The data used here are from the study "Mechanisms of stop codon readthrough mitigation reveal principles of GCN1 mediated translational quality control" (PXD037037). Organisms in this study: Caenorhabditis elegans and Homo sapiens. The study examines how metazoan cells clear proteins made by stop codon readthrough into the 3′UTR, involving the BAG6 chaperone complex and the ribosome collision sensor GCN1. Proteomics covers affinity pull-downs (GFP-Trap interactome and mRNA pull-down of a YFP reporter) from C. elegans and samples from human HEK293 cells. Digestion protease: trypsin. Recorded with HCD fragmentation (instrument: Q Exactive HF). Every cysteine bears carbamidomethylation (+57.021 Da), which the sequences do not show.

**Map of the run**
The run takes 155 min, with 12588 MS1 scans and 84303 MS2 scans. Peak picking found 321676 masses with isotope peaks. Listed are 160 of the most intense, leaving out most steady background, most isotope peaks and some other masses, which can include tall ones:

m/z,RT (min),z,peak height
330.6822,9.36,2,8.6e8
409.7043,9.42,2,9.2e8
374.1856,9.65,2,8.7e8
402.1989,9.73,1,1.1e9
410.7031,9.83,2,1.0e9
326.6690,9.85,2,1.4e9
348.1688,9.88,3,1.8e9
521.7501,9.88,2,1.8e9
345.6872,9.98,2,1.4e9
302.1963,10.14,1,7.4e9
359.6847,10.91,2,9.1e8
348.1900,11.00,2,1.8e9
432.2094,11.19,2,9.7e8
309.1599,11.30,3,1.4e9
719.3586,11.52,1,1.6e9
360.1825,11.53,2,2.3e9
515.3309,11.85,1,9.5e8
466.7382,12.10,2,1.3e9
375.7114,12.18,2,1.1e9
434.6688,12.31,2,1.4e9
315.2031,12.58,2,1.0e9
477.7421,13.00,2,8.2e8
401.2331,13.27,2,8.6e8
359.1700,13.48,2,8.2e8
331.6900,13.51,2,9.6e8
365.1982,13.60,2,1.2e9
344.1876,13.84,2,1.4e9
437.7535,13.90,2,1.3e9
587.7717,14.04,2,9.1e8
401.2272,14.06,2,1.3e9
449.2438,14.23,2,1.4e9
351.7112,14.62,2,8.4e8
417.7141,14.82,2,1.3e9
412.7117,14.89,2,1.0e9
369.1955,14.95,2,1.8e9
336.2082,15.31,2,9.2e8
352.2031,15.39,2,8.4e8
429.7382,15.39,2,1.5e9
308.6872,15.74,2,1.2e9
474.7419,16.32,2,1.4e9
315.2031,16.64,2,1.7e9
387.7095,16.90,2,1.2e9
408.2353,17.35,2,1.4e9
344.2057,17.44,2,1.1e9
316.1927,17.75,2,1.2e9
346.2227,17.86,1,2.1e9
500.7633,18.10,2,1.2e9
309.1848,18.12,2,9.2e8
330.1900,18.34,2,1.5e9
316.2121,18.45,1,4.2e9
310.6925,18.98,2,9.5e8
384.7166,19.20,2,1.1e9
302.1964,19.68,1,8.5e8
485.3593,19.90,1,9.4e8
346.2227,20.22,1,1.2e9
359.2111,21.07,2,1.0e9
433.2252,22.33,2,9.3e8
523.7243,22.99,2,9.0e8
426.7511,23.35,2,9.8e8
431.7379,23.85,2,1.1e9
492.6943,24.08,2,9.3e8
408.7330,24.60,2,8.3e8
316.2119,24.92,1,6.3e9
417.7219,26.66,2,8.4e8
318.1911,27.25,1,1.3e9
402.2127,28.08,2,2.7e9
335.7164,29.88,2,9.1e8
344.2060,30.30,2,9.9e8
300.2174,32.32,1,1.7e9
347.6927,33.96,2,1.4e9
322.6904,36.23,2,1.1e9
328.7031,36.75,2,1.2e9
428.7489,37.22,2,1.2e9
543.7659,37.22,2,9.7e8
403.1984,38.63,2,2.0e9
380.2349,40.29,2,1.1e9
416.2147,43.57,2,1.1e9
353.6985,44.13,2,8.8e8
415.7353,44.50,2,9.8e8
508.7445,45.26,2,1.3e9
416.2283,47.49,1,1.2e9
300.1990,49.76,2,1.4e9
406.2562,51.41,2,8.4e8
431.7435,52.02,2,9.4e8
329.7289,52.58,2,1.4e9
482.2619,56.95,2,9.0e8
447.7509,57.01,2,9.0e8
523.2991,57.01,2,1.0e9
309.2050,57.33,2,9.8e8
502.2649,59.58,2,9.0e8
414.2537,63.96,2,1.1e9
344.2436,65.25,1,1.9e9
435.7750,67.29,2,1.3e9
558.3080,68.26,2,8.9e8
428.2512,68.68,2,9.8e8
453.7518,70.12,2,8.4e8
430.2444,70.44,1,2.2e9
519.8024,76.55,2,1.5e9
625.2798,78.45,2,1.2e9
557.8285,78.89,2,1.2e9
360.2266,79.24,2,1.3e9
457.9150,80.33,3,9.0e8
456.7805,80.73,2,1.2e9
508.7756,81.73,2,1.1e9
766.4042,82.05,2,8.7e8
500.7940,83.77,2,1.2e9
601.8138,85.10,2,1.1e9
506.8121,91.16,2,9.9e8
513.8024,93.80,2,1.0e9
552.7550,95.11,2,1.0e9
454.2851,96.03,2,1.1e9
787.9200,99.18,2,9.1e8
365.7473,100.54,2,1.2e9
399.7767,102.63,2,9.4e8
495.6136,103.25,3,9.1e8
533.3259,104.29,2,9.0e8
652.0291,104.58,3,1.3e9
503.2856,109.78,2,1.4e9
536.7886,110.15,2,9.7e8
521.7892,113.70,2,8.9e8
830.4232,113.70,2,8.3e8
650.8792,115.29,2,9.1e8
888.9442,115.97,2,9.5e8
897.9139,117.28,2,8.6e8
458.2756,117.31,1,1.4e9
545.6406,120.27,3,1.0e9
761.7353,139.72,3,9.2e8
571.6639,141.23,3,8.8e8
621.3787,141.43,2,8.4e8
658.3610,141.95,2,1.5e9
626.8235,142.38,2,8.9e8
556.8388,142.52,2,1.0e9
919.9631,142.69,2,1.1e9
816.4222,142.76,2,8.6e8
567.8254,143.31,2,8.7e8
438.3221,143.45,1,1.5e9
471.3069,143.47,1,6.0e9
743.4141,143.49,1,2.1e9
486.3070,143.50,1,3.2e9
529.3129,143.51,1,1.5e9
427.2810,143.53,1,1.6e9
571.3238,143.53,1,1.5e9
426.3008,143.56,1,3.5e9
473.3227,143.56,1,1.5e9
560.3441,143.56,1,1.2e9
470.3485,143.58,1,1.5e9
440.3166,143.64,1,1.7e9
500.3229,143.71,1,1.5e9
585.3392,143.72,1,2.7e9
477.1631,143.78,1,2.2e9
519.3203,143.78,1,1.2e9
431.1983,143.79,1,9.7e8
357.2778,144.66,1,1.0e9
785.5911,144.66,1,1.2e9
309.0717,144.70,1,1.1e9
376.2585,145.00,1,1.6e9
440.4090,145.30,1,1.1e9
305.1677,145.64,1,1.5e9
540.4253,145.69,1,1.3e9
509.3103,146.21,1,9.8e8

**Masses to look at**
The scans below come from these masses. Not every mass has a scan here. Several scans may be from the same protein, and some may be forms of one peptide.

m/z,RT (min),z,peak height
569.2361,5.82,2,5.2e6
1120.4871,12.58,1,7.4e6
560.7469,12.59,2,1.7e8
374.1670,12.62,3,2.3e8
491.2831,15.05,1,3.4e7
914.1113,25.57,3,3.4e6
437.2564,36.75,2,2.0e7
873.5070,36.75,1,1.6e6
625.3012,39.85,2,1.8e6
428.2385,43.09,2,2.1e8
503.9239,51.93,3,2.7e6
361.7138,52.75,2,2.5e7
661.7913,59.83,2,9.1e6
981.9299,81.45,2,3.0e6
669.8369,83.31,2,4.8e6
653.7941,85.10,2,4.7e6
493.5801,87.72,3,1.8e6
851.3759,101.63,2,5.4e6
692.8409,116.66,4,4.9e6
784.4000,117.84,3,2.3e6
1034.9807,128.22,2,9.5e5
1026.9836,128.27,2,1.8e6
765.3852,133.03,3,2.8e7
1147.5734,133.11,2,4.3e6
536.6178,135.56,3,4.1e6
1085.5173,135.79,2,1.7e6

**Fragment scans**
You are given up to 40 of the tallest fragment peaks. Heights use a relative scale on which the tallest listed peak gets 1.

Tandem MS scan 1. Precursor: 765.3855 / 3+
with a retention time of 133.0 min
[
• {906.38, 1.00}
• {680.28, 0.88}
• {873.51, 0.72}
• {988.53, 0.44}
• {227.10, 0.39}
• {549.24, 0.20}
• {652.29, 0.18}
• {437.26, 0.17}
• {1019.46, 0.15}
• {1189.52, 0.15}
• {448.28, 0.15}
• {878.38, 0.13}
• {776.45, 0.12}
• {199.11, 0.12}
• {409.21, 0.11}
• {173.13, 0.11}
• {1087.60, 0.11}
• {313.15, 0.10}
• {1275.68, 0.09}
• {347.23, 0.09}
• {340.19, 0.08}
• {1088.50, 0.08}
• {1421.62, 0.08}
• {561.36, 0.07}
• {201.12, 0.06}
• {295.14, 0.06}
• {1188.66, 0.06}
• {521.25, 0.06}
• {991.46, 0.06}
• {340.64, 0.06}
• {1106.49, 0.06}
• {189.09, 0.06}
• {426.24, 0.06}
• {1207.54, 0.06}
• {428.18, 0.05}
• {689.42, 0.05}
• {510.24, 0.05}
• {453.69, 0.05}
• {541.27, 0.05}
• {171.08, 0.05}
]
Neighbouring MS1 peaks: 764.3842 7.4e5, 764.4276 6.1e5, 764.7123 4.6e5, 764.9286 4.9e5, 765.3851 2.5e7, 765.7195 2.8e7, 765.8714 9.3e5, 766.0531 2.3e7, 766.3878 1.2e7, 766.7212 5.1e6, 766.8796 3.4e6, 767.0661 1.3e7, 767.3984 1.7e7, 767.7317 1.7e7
Peak labels:
b7	906.38
b5	680.28
y8	873.51
y9	988.53
int. PE	227.10
b4	549.24
a5	652.29
y8++	437.26
b8	1019.46
b10-H2O	1189.52
y4	448.28
a7	878.38
y7	776.45
int. PE-CO	199.11
int. IS-CO	173.13
y10	1087.60
int. PSQ	313.15
y12	1275.68
y3	347.23
int. PEI	340.19
y5	561.36
int. IS	201.12
int. PSQ-H2O	295.14
y11	1188.66
a4	521.25
a8	991.46
b5++	340.64
b9	1106.49
int. ST	189.09
int. PSQL	426.24
b10	1207.54
int. DPSQ	428.18
y6	689.42
b8++	510.24
b7++	453.69
int. ST-H2O	171.08
Interpretation: RDNYMPEISTVDPSQLTSIK, 0.99

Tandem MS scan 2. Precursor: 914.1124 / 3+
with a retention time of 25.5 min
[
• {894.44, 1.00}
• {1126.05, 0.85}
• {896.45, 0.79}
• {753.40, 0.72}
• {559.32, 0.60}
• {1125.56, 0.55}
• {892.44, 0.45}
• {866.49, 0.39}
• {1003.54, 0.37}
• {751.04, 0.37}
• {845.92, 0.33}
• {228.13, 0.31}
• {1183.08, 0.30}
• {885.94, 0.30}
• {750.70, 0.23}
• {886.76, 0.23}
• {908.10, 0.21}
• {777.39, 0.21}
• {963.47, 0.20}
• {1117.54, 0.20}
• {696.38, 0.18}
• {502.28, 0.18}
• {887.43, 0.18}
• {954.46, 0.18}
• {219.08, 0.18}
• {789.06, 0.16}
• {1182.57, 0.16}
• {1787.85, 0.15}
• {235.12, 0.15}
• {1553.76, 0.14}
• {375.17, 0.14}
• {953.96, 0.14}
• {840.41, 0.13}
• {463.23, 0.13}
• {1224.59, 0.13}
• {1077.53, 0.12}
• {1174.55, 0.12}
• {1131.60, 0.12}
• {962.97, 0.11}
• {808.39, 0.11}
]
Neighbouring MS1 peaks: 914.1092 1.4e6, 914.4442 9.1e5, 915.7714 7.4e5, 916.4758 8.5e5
Peak labels: none
Interpretation: unknown

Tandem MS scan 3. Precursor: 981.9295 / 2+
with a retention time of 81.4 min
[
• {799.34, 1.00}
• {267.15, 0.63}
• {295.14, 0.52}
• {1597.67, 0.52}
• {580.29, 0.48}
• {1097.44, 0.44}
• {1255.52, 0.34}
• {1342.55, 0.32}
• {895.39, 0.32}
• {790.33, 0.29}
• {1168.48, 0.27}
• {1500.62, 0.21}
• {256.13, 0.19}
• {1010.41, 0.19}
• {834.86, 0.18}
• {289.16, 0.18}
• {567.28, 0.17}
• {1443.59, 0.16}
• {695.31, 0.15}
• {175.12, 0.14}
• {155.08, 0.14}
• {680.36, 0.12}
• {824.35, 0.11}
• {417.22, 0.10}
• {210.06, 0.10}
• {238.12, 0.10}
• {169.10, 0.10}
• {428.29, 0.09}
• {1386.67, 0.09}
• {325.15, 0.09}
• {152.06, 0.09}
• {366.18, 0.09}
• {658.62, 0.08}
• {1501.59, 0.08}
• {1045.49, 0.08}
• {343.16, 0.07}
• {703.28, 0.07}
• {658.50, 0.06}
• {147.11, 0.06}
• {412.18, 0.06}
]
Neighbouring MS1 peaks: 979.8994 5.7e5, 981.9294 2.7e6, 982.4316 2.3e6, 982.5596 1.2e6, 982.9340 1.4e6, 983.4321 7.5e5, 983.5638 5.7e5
Peak labels:
y16++	799.34
a2	267.15
b2	295.14
y16	1597.67
y5	580.29
y10	1097.44
y12	1255.52
y13	1342.55
y8	895.39
y16-H2O++	790.33
y11	1168.48
y15	1500.62
int. PGT	256.13
y9	1010.41
y17++	834.86
y3	289.16
y14	1443.59
y6	695.31
y1	175.12
int. PG	155.08
y7	824.35
y4	417.22
int. PGT-H2O	238.12
int. AP	169.10
b3	366.18
int. PGTS	343.16
Interpretation: FFAPGTSSASDAEDYQGGR, 0.99

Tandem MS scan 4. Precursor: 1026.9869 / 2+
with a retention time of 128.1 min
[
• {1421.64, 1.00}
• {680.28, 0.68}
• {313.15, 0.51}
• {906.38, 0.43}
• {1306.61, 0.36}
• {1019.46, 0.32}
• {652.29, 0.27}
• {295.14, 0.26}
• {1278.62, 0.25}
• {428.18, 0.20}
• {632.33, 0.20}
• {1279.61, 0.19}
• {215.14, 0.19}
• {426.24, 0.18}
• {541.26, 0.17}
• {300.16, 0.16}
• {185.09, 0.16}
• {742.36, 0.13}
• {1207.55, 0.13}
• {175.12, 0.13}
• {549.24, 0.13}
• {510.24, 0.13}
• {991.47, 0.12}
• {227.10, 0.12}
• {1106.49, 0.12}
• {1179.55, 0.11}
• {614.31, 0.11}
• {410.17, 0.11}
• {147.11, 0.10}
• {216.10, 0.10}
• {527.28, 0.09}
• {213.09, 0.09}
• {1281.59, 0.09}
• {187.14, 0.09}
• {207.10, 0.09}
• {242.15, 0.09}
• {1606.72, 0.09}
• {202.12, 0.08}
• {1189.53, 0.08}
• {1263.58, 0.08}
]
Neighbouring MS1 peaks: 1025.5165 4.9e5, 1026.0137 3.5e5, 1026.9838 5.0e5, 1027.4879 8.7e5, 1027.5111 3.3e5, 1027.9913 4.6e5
Against scan 1, the neutral mass is about 241.18 Da lighter. The peaks in common include that scan's b4, b5, b7, b8, b9 and b10. Moved by the same mass: scan 1's y4 to 207.10 (y2 here), y8 to 632.33 (y6 here).
Peak labels:
b12	1421.64
b5	680.28
int. PSQ	313.15
b7	906.38
b11	1306.61
b8	1019.46
a5	652.29
int. PSQ-H2O	295.14
a11	1278.62
int. DPSQ	428.18
y6	632.33
int. LT	215.14
int. PSQL	426.24
int. PS	185.09
b10	1207.55
b4	549.24
a8	991.47
int. PE	227.10
b9	1106.49
y6-H2O	614.31
int. SQ	216.10
int. PSQLT	527.28
int. DP	213.09
int. LT-CO	187.14
y2	207.10
int. QL	242.15
b10-H2O	1189.53
Interpretation: RDNYMPEISTVDPSQLTS, 0.99

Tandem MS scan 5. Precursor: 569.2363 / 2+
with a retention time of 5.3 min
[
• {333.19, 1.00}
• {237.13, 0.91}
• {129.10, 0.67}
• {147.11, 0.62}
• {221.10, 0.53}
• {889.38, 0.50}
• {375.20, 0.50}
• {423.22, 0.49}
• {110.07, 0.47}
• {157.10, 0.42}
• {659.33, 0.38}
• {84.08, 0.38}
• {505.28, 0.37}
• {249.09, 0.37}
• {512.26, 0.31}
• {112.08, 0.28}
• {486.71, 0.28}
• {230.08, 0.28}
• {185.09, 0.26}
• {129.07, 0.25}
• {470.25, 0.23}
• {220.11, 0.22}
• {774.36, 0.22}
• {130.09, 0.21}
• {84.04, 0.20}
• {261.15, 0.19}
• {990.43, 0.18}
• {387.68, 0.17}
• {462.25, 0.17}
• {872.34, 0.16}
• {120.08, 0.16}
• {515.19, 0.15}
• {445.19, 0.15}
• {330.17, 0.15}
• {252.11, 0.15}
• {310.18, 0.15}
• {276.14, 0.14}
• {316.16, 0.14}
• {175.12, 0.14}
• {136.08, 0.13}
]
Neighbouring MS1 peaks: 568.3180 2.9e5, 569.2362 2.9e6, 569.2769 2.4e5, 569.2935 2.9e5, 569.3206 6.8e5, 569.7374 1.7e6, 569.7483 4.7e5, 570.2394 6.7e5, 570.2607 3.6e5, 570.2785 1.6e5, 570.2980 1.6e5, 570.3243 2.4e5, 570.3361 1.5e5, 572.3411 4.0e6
Peak labels:
y1-H2O	129.10
y1	147.11
a2	221.10
y7	889.38
y3	375.20
Imm-H	110.07
y5	659.33
Imm-K-NH3	84.08
b2	249.09
y4	512.26
y8-H2O++	486.71
b2-CH4SO	185.09
y6	774.36
y1-NH3	130.09
y2	261.15
y8	990.43
y6++	387.68
Imm-F	120.08
int. N(+0.98)DFH	515.19
y7++	445.19
y5++	330.17
int. HN	252.11
Interpretation: M(+15.99)TN(+0.98)DFHNNK, 0.99

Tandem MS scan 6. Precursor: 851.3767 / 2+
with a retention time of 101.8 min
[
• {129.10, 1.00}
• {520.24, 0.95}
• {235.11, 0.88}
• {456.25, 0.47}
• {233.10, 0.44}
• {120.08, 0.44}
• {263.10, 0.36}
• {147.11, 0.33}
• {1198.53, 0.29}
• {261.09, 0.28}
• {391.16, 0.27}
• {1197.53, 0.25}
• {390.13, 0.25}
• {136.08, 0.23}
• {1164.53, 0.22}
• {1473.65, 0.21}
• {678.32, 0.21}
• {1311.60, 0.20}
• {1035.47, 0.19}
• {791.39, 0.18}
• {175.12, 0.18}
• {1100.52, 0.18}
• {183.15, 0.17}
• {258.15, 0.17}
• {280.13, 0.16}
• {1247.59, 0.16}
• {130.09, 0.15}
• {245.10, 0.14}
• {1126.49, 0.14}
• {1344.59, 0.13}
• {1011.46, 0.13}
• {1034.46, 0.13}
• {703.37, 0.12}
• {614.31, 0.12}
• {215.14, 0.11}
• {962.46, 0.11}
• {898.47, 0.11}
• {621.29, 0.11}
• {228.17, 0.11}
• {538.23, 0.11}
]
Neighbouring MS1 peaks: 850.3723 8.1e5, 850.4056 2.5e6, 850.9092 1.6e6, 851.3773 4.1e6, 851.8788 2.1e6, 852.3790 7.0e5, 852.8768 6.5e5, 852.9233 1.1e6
Peak labels:
y1-H2O	129.10
y4	520.24
a2	235.11
y4-CH4SO	456.25
Imm-F	120.08
b2	263.10
y1	147.11
b3	391.16
y11	1164.53
y6	678.32
y12	1311.60
y7	791.39
y11-CH4SO	1100.52
y2-H2O	258.15
y12-CH4SO	1247.59
y1-NH3	130.09
b2-H2O	245.10
y6-CH4SO	614.31
y9	962.46
y9-CH4SO	898.47
y5	621.29
b4	538.23
Interpretation: DFQFSDGNLGTPM(+15.99)EK, 0.99

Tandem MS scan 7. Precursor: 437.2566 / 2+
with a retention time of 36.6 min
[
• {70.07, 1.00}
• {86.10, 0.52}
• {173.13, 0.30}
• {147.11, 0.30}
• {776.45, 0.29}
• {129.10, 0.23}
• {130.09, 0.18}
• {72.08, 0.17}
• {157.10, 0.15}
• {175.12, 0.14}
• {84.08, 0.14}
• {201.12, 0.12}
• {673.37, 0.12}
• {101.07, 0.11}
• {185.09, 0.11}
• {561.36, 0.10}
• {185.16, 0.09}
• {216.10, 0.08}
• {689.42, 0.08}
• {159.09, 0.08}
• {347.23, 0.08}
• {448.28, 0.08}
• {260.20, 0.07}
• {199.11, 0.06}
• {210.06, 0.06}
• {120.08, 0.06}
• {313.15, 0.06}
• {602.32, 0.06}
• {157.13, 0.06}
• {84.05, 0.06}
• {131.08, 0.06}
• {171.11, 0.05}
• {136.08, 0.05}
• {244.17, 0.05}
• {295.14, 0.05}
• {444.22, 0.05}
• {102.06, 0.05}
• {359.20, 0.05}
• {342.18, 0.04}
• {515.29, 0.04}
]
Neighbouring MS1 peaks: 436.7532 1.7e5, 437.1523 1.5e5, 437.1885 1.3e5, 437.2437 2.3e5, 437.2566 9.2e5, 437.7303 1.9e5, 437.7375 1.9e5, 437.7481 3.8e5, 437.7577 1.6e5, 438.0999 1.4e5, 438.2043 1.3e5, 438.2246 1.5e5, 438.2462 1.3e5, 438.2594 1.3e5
Compared with scan 1, this peptide measures about 1420.64 Da lighter. Shared peaks include scan 1's y3, y4, y5, y6 and y7.
Peak labels:
Imm-P	70.07
Imm-L/I	86.10
int. SI-CO	173.13
y1	147.11
y7	776.45
y1-H2O	129.10
y1-NH3	130.09
a2	157.10
Imm-K-NH3	84.08
int. SI	201.12
Imm-Q	101.07
b2	185.09
y5	561.36
int. SQ	216.10
y6	689.42
y3	347.23
y4	448.28
y2	260.20
b3	313.15
Imm-Q-NH3	84.05
b3-H2O	295.14
Interpretation: PSQLTSIK, 0.99

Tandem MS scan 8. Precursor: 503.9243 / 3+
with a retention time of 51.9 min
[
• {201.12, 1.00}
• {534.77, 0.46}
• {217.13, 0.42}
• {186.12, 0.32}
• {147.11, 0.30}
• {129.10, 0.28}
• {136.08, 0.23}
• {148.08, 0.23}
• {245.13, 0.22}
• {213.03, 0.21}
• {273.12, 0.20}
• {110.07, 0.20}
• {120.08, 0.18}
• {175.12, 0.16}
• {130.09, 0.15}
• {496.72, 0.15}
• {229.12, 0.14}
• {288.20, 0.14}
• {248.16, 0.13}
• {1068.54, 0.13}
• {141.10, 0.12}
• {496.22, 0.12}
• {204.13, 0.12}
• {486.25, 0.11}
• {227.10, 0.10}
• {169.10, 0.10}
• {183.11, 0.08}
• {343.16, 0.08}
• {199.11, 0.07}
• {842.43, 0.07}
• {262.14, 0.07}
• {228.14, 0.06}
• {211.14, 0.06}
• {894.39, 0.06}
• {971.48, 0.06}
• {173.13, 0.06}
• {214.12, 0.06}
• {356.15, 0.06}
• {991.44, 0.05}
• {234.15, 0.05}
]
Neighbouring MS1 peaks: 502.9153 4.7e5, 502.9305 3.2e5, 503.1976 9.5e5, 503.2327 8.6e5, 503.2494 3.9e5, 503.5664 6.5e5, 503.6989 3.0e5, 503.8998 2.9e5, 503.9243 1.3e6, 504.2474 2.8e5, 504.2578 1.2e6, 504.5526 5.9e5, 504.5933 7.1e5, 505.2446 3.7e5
Peak labels:
a2	201.12
y9++	534.77
y1	147.11
y1-H2O	129.10
Imm-H	110.07
y1-NH3	130.09
b2	229.12
y2	248.16
y9	1068.54
b3	343.16
y7	842.43
y8	971.48
int. PEE	356.15
Interpretation: DLNVPEEHQTVTK, 0.99

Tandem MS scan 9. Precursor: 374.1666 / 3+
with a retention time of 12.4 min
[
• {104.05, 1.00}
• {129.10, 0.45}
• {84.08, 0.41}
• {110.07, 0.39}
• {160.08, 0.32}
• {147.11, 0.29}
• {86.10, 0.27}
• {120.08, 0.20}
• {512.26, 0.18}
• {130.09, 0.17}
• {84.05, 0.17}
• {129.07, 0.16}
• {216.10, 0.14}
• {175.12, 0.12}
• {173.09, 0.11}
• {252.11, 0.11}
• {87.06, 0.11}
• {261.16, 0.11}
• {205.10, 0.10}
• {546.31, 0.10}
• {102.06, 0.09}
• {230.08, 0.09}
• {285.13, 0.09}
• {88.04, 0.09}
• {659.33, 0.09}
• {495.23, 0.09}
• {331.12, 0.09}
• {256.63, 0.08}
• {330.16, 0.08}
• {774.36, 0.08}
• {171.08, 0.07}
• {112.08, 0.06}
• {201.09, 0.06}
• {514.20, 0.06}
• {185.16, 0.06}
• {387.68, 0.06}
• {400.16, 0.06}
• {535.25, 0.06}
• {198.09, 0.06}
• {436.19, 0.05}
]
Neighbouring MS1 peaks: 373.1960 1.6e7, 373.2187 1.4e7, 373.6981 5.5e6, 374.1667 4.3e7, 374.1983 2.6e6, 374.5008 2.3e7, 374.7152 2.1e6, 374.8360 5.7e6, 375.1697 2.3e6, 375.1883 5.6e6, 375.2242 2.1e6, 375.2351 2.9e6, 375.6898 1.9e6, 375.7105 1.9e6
Relative to scan 5, this peptide measures about 16.98 Da lighter. The peaks in common include scan 5's y1, y2, y4, y5, y5++, y6 and y6++.
Peak labels:
Imm-M	104.05
y1-H2O	129.10
Imm-K-NH3	84.08
Imm-H	110.07
y1	147.11
Imm-F	120.08
y4	512.26
y1-NH3	130.09
int. TN	216.10
int. HN	252.11
Imm-N	87.06
y2	261.16
a2	205.10
int. ND	230.08
int. FH	285.13
Imm-D	88.04
y5	659.33
y8++	495.23
int. TND	331.12
y4++	256.63
y5++	330.16
y6	774.36
int. NDFH	514.20
y6++	387.68
int. DFH	400.16
int. TN-H2O	198.09
y7-NH3++	436.19
Interpretation: MTNDFHNNK, 0.99

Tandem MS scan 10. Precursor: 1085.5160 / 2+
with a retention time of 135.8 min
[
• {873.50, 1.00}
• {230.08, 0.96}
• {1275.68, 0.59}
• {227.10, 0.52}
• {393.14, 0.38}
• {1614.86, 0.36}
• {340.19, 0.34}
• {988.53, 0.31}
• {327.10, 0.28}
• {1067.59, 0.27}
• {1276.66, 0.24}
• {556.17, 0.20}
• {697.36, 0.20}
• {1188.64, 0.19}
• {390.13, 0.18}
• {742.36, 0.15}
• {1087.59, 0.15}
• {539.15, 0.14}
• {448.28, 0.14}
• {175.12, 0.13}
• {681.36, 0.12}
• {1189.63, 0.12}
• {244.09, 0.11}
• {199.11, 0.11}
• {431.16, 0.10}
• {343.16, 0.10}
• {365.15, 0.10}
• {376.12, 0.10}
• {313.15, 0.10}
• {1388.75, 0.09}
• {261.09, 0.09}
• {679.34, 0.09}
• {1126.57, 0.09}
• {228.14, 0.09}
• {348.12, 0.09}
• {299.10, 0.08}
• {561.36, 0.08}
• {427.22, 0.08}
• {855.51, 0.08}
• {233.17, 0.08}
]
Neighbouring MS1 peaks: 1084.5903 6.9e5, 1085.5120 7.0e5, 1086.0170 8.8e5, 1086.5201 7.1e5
Compared with scan 1, the neutral mass is about 124.12 Da lighter. The peaks in common include scan 1's y4, y5, y8, y9, y10, y11 and y12. Shifted by that mass: scan 1's b5 to 556.17 (b4 here).
Peak labels:
y8	873.50
b2	230.08
y12	1275.68
int. PE	227.10
b3	393.14
y15	1614.86
int. PEI	340.19
y9	988.53
int. YM(+31.99)	327.10
b4	556.17
y11	1188.64
int. M(+31.99)PE	390.13
y10	1087.59
b4-NH3	539.15
y4	448.28
int. PE-CO	199.11
a3	365.15
b3-NH3	376.12
int. PSQ	313.15
y13	1388.75
int. M(+31.99)P	261.09
int. YM(+31.99)-CO	299.10
y5	561.36
int. PEIS	427.22
Interpretation: DNYM(+31.99)PEISTVDPSQLTSIK, 0.90

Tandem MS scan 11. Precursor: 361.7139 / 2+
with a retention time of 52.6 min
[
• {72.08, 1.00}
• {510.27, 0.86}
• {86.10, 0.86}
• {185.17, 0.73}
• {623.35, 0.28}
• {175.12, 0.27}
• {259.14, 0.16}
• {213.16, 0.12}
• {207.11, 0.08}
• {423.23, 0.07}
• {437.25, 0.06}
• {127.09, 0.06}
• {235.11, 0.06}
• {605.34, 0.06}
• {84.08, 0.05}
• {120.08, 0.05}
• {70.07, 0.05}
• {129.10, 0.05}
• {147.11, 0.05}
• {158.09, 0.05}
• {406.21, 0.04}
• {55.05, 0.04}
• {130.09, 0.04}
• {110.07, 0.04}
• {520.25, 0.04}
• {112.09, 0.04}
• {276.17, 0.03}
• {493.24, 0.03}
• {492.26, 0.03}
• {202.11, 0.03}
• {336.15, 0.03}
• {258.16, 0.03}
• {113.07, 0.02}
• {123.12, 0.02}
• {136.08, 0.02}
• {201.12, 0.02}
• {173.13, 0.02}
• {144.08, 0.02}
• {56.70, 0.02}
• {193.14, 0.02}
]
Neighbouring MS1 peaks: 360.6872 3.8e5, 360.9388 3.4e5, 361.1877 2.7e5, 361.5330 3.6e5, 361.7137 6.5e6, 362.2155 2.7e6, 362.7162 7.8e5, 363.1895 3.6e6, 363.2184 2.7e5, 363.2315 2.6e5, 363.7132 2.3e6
Peak labels: none
Interpretation: unidentified

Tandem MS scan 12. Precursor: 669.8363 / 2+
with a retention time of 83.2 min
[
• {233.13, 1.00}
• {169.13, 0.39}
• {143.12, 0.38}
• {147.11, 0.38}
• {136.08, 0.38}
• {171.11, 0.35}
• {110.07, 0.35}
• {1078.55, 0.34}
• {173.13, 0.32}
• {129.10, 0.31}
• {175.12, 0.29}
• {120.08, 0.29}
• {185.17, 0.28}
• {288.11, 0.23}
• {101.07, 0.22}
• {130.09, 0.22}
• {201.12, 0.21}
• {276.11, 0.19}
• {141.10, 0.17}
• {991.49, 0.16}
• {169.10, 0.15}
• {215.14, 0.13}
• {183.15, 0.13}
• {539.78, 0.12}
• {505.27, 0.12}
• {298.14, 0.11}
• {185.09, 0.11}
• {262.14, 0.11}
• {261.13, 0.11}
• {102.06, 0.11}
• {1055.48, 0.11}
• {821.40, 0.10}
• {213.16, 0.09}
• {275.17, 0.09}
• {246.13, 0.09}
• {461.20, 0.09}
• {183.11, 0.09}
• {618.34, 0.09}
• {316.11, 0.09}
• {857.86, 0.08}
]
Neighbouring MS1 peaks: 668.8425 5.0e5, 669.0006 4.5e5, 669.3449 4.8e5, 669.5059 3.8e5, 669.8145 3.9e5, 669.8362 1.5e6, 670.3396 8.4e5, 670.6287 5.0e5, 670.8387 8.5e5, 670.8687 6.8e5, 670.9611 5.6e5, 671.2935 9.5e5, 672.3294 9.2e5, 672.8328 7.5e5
Peak labels: none
Interpretation: no peptide assigned

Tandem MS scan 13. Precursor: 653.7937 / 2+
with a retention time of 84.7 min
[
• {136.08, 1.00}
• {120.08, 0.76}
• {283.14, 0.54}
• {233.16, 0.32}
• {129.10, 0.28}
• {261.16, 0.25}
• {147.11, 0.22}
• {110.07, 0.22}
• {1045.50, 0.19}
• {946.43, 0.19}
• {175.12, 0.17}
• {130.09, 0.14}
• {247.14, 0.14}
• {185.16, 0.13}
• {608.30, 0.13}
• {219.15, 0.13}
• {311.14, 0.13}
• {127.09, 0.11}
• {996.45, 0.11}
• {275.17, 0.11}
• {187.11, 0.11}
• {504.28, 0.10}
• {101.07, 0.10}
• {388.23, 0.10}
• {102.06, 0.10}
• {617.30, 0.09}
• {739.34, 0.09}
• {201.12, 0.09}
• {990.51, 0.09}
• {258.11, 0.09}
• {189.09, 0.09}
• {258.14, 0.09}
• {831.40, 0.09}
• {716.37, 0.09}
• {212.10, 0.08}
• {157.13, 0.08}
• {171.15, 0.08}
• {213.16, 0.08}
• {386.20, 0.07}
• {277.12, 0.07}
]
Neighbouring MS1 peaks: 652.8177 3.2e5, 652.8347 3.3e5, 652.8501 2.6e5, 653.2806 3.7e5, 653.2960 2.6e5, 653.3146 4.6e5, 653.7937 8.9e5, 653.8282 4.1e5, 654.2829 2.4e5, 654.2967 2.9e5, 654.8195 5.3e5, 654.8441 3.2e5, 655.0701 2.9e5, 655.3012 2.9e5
Peak labels:
Imm-Y	136.08
Imm-F	120.08
a2	283.14
y1-H2O	129.10
y1	147.11
y1-NH3	130.09
y5	608.30
b2	311.14
y8	996.45
y2	275.17
Imm-Q	101.07
Imm-E	102.06
y6	739.34
y3-H2O	386.20
int. FE	277.12
Interpretation: YFEQMGFEQK, 0.99

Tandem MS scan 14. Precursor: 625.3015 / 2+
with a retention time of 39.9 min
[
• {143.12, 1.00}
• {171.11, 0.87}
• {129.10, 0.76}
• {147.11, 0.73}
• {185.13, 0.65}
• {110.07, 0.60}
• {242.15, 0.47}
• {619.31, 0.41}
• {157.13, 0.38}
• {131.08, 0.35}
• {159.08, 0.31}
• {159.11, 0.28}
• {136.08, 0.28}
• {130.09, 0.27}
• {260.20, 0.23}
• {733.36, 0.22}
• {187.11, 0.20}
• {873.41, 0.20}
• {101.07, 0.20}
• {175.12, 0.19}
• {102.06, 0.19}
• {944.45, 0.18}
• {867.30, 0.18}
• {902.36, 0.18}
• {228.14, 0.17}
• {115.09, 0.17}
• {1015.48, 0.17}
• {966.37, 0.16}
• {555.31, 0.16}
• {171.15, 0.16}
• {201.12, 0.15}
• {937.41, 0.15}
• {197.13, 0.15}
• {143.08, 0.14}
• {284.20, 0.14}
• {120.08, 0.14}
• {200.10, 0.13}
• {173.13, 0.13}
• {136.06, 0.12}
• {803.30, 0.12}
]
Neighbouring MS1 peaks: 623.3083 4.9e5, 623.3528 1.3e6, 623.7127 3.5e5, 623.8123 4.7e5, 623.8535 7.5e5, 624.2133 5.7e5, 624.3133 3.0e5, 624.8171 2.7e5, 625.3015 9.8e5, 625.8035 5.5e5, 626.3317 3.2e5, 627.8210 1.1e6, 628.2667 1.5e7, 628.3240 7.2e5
Peak labels: none
Interpretation: no peptide assigned

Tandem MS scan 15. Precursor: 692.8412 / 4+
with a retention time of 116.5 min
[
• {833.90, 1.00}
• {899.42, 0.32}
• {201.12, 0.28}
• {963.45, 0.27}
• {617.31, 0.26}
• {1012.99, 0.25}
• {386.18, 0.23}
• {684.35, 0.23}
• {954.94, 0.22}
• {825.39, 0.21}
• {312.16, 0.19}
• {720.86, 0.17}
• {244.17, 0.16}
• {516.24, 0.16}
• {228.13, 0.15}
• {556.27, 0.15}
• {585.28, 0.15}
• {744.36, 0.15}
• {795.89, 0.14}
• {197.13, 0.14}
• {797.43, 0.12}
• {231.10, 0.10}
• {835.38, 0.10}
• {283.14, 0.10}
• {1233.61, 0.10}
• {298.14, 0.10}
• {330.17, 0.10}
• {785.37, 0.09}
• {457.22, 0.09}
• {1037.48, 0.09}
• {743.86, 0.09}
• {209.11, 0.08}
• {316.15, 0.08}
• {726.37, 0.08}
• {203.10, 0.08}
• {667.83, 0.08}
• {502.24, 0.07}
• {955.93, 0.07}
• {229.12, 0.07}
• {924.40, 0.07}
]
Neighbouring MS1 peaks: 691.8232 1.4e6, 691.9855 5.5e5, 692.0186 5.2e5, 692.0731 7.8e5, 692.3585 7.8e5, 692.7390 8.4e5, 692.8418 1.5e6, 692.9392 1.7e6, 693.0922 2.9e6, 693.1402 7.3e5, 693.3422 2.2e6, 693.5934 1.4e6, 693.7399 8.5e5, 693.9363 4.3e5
Peak labels:
y13++	833.90
y14++	899.42
b2	201.12
y15++	963.45
y16++	1012.99
y15-NH3++	954.94
y13-NH3++	825.39
b3-H2O	312.16
y11++	720.86
int. VQ	228.13
y13+++	556.27
int. TE	231.10
int. DSI-H2O	298.14
b3	330.17
y12++	785.37
int. DSI	316.15
b7-H2O	726.37
int. TE-CO	203.10
int. EV	229.12
Interpretation: VTEVDSIVQMPEMNHQEVEELRR, 0.90

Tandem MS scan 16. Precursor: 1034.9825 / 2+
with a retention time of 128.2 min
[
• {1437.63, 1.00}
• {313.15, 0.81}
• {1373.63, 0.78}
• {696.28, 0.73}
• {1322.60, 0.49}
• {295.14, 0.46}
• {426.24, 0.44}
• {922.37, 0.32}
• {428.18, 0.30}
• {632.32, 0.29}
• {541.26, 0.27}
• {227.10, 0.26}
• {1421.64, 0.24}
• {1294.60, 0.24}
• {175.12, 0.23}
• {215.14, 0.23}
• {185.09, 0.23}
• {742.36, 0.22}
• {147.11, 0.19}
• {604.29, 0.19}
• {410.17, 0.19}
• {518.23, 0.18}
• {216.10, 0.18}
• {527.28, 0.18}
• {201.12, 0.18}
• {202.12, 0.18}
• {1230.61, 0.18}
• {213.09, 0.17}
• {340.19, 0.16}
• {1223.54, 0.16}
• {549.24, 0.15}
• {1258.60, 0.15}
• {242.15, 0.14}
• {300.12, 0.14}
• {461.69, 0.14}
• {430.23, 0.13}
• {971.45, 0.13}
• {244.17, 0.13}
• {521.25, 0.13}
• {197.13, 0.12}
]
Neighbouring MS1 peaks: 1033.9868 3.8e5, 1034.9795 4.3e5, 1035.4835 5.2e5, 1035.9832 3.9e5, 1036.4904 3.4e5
Against scan 4, this peptide measures about 15.99 Da heavier. The peaks in common include that scan's b4 and y6. Shifted by that mass: scan 4's b5 to 696.28, b7 to 922.37, b10 to 1223.54, b11 to 1322.60, b12 to 1437.63.
Peak labels:
b12	1437.63
int. PSQ	313.15
b12-CH4SO	1373.63
b5	696.28
b11	1322.60
int. PSQ-H2O	295.14
int. PSQL	426.24
b7	922.37
int. DPSQ	428.18
y6	632.32
int. PEI	340.19
b10	1223.54
b4	549.24
int. DPS	300.12
y4-H2O	430.23
b8-CH4SO	971.45
a4	521.25
Interpretation: RDNYM(+15.99)PEISTVDPSQLTS, 0.90

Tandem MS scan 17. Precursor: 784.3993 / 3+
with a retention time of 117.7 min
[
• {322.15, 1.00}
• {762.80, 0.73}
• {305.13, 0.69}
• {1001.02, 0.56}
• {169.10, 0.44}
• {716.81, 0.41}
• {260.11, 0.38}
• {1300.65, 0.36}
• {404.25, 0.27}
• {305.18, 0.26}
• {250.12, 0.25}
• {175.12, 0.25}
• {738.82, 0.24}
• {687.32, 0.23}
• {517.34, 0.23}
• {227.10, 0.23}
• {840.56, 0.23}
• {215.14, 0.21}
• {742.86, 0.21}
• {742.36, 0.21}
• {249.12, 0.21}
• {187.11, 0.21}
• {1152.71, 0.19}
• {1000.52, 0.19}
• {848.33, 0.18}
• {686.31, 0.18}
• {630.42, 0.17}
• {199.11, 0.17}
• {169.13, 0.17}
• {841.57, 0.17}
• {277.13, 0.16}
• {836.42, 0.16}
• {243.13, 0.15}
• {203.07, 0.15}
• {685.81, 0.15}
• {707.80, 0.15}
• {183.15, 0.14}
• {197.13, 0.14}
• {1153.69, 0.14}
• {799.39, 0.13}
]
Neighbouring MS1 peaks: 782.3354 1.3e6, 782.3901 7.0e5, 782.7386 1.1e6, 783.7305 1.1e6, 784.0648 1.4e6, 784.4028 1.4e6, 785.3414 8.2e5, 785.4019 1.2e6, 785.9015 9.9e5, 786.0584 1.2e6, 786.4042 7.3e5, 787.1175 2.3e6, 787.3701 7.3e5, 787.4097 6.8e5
Peak labels: none
Interpretation: not identified

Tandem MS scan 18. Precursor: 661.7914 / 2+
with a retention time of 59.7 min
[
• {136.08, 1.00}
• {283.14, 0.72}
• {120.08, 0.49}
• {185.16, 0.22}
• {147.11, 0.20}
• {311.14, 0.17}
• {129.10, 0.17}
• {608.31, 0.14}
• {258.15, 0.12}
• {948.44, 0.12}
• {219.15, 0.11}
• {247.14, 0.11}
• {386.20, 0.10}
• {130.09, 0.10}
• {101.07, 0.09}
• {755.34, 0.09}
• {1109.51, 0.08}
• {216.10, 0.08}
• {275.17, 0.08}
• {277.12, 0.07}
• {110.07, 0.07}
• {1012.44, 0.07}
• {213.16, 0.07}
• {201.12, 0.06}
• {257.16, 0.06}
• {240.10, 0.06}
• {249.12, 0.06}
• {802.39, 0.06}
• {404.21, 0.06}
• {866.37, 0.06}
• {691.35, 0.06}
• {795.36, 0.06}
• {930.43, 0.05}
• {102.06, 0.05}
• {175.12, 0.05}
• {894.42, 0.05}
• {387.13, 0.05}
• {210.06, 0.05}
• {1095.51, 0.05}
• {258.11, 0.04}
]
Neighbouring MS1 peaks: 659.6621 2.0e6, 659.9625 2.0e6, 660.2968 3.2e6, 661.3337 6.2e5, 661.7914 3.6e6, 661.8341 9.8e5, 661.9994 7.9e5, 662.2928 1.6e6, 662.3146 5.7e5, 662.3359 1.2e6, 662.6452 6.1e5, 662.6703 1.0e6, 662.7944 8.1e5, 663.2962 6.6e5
Relative to scan 13, this peptide measures about 16.00 Da heavier. The peaks in common include scan 13's b2, y1, y2 and y5. Shifted by that mass: that scan's y6 to 755.34, y8 to 1012.44.
Peak labels:
Imm-Y	136.08
a2	283.14
Imm-F	120.08
y1	147.11
b2	311.14
y1-H2O	129.10
y5	608.31
y2-NH3	258.15
y8-CH4SO	948.44
y3-H2O	386.20
y1-NH3	130.09
Imm-Q	101.07
y6	755.34
y2	275.17
int. FE	277.12
y8	1012.44
y2-H2O	257.16
int. EQ-H2O	240.10
int. FE-CO	249.12
y3	404.21
y7-NH3	866.37
Imm-E	102.06
y9-CH4SO	1095.51
int. EQ	258.11
Interpretation: YFEQM(+15.99)GFEQK, 0.99

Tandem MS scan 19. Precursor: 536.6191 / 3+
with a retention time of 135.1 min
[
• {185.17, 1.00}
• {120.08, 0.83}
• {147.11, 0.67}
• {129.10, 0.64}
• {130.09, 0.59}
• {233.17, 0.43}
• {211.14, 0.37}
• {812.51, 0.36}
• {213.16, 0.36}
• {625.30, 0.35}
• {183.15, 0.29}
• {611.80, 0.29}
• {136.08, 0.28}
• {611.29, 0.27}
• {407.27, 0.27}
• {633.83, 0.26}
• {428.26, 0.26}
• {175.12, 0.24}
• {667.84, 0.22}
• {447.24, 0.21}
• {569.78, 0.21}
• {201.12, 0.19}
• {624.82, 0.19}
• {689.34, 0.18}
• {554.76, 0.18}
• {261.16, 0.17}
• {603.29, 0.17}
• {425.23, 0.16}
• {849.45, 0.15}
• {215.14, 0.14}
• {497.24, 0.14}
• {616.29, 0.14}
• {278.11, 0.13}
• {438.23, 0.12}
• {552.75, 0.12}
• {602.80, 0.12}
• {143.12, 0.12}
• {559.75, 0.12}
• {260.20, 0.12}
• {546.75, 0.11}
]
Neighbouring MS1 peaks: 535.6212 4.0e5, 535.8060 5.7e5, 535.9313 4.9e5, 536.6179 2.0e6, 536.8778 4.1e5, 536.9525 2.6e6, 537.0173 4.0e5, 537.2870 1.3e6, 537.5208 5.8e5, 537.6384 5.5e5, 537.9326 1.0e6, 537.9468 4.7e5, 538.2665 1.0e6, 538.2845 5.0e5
Peak labels: none
Interpretation: unknown

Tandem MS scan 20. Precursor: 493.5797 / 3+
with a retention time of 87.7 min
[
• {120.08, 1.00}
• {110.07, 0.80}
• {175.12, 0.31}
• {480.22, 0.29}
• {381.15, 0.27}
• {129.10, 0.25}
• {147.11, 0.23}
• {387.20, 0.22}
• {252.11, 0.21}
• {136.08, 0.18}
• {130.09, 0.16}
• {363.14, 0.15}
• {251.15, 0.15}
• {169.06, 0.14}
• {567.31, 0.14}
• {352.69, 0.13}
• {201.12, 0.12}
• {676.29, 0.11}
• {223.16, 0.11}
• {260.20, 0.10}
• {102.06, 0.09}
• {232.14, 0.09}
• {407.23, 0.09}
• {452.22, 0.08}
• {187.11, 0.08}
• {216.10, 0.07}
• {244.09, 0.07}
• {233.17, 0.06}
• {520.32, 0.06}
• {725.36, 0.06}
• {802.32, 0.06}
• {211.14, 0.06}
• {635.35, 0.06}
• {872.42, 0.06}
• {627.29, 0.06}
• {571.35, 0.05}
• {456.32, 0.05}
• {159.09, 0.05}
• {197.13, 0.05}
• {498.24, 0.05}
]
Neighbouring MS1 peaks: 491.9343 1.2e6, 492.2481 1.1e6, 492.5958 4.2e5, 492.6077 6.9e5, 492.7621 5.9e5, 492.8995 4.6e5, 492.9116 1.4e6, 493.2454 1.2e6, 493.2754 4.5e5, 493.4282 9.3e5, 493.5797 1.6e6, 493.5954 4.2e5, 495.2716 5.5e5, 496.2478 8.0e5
Peak labels:
Imm-F	120.08
Imm-H	110.07
b4	480.22
b3	381.15
y1-H2O	129.10
y1	147.11
b2	252.11
y1-NH3	130.09
b3-H2O	363.14
y2	260.20
Imm-E	102.06
y3	407.23
a4	452.22
int. NT	216.10
int. NE	244.09
y4	520.32
y5	635.35
b5	627.29
y5-CH4SO	571.35
y4-CH4SO	456.32
Interpretation: HNEVFNTDIM(+15.99)LK via the M+2 peak, 0.99

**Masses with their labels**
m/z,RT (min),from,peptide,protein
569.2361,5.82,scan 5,M(+15.99)TN(+0.98)DFHNNK,rps-17
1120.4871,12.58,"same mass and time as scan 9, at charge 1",MTNDFHNNK,rps-17
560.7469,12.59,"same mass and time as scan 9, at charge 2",MTNDFHNNK,rps-17
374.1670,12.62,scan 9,MTNDFHNNK,rps-17
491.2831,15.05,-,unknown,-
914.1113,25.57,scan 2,unknown,-
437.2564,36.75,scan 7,PSQLTSIK,rps-17
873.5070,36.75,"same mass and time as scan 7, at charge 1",PSQLTSIK,rps-17
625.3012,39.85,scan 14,unknown,-
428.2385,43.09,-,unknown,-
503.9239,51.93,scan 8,DLNVPEEHQTVTK,cyk-3
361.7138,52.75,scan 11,unknown,-
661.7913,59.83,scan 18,YFEQM(+15.99)GFEQK,sdz-27
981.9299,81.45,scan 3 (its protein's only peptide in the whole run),FFAPGTSSASDAEDYQGGR,protein disulfide-isomerase (Q9XTU8) (rests on one peptide)
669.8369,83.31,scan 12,unknown,-
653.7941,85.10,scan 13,YFEQMGFEQK,sdz-27
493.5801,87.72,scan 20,HNEVFNTDIM(+15.99)LK via the M+2 peak,nnt-1
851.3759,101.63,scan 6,DFQFSDGNLGTPM(+15.99)EK,sdz-27
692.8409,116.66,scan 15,VTEVDSIVQMPEMNHQEVEELRR,sdz-27
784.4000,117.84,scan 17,unknown,-
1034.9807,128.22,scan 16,RDNYM(+15.99)PEISTVDPSQLTS,rps-17
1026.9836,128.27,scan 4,RDNYMPEISTVDPSQLTS,rps-17
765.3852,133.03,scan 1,RDNYMPEISTVDPSQLTSIK,rps-17
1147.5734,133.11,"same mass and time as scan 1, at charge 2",RDNYMPEISTVDPSQLTSIK,rps-17
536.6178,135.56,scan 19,unknown,-
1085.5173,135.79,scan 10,DNYM(+31.99)PEISTVDPSQLTSIK,rps-17

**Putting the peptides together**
- Scans 1, 4, 5, 7, 9, 10 and 16: 5 peptides of Small ribosomal subunit protein eS17 (rps-17, O01692). These scans cover residues 24-32 and 81-100 of its 130 residues.
- Scans 6, 13, 15 and 18: 3 peptides of SKN-1 Dependent Zygotic transcript (sdz-27, Q93932). These scans cover residues 26-50 and 111-133 of its 206 residues.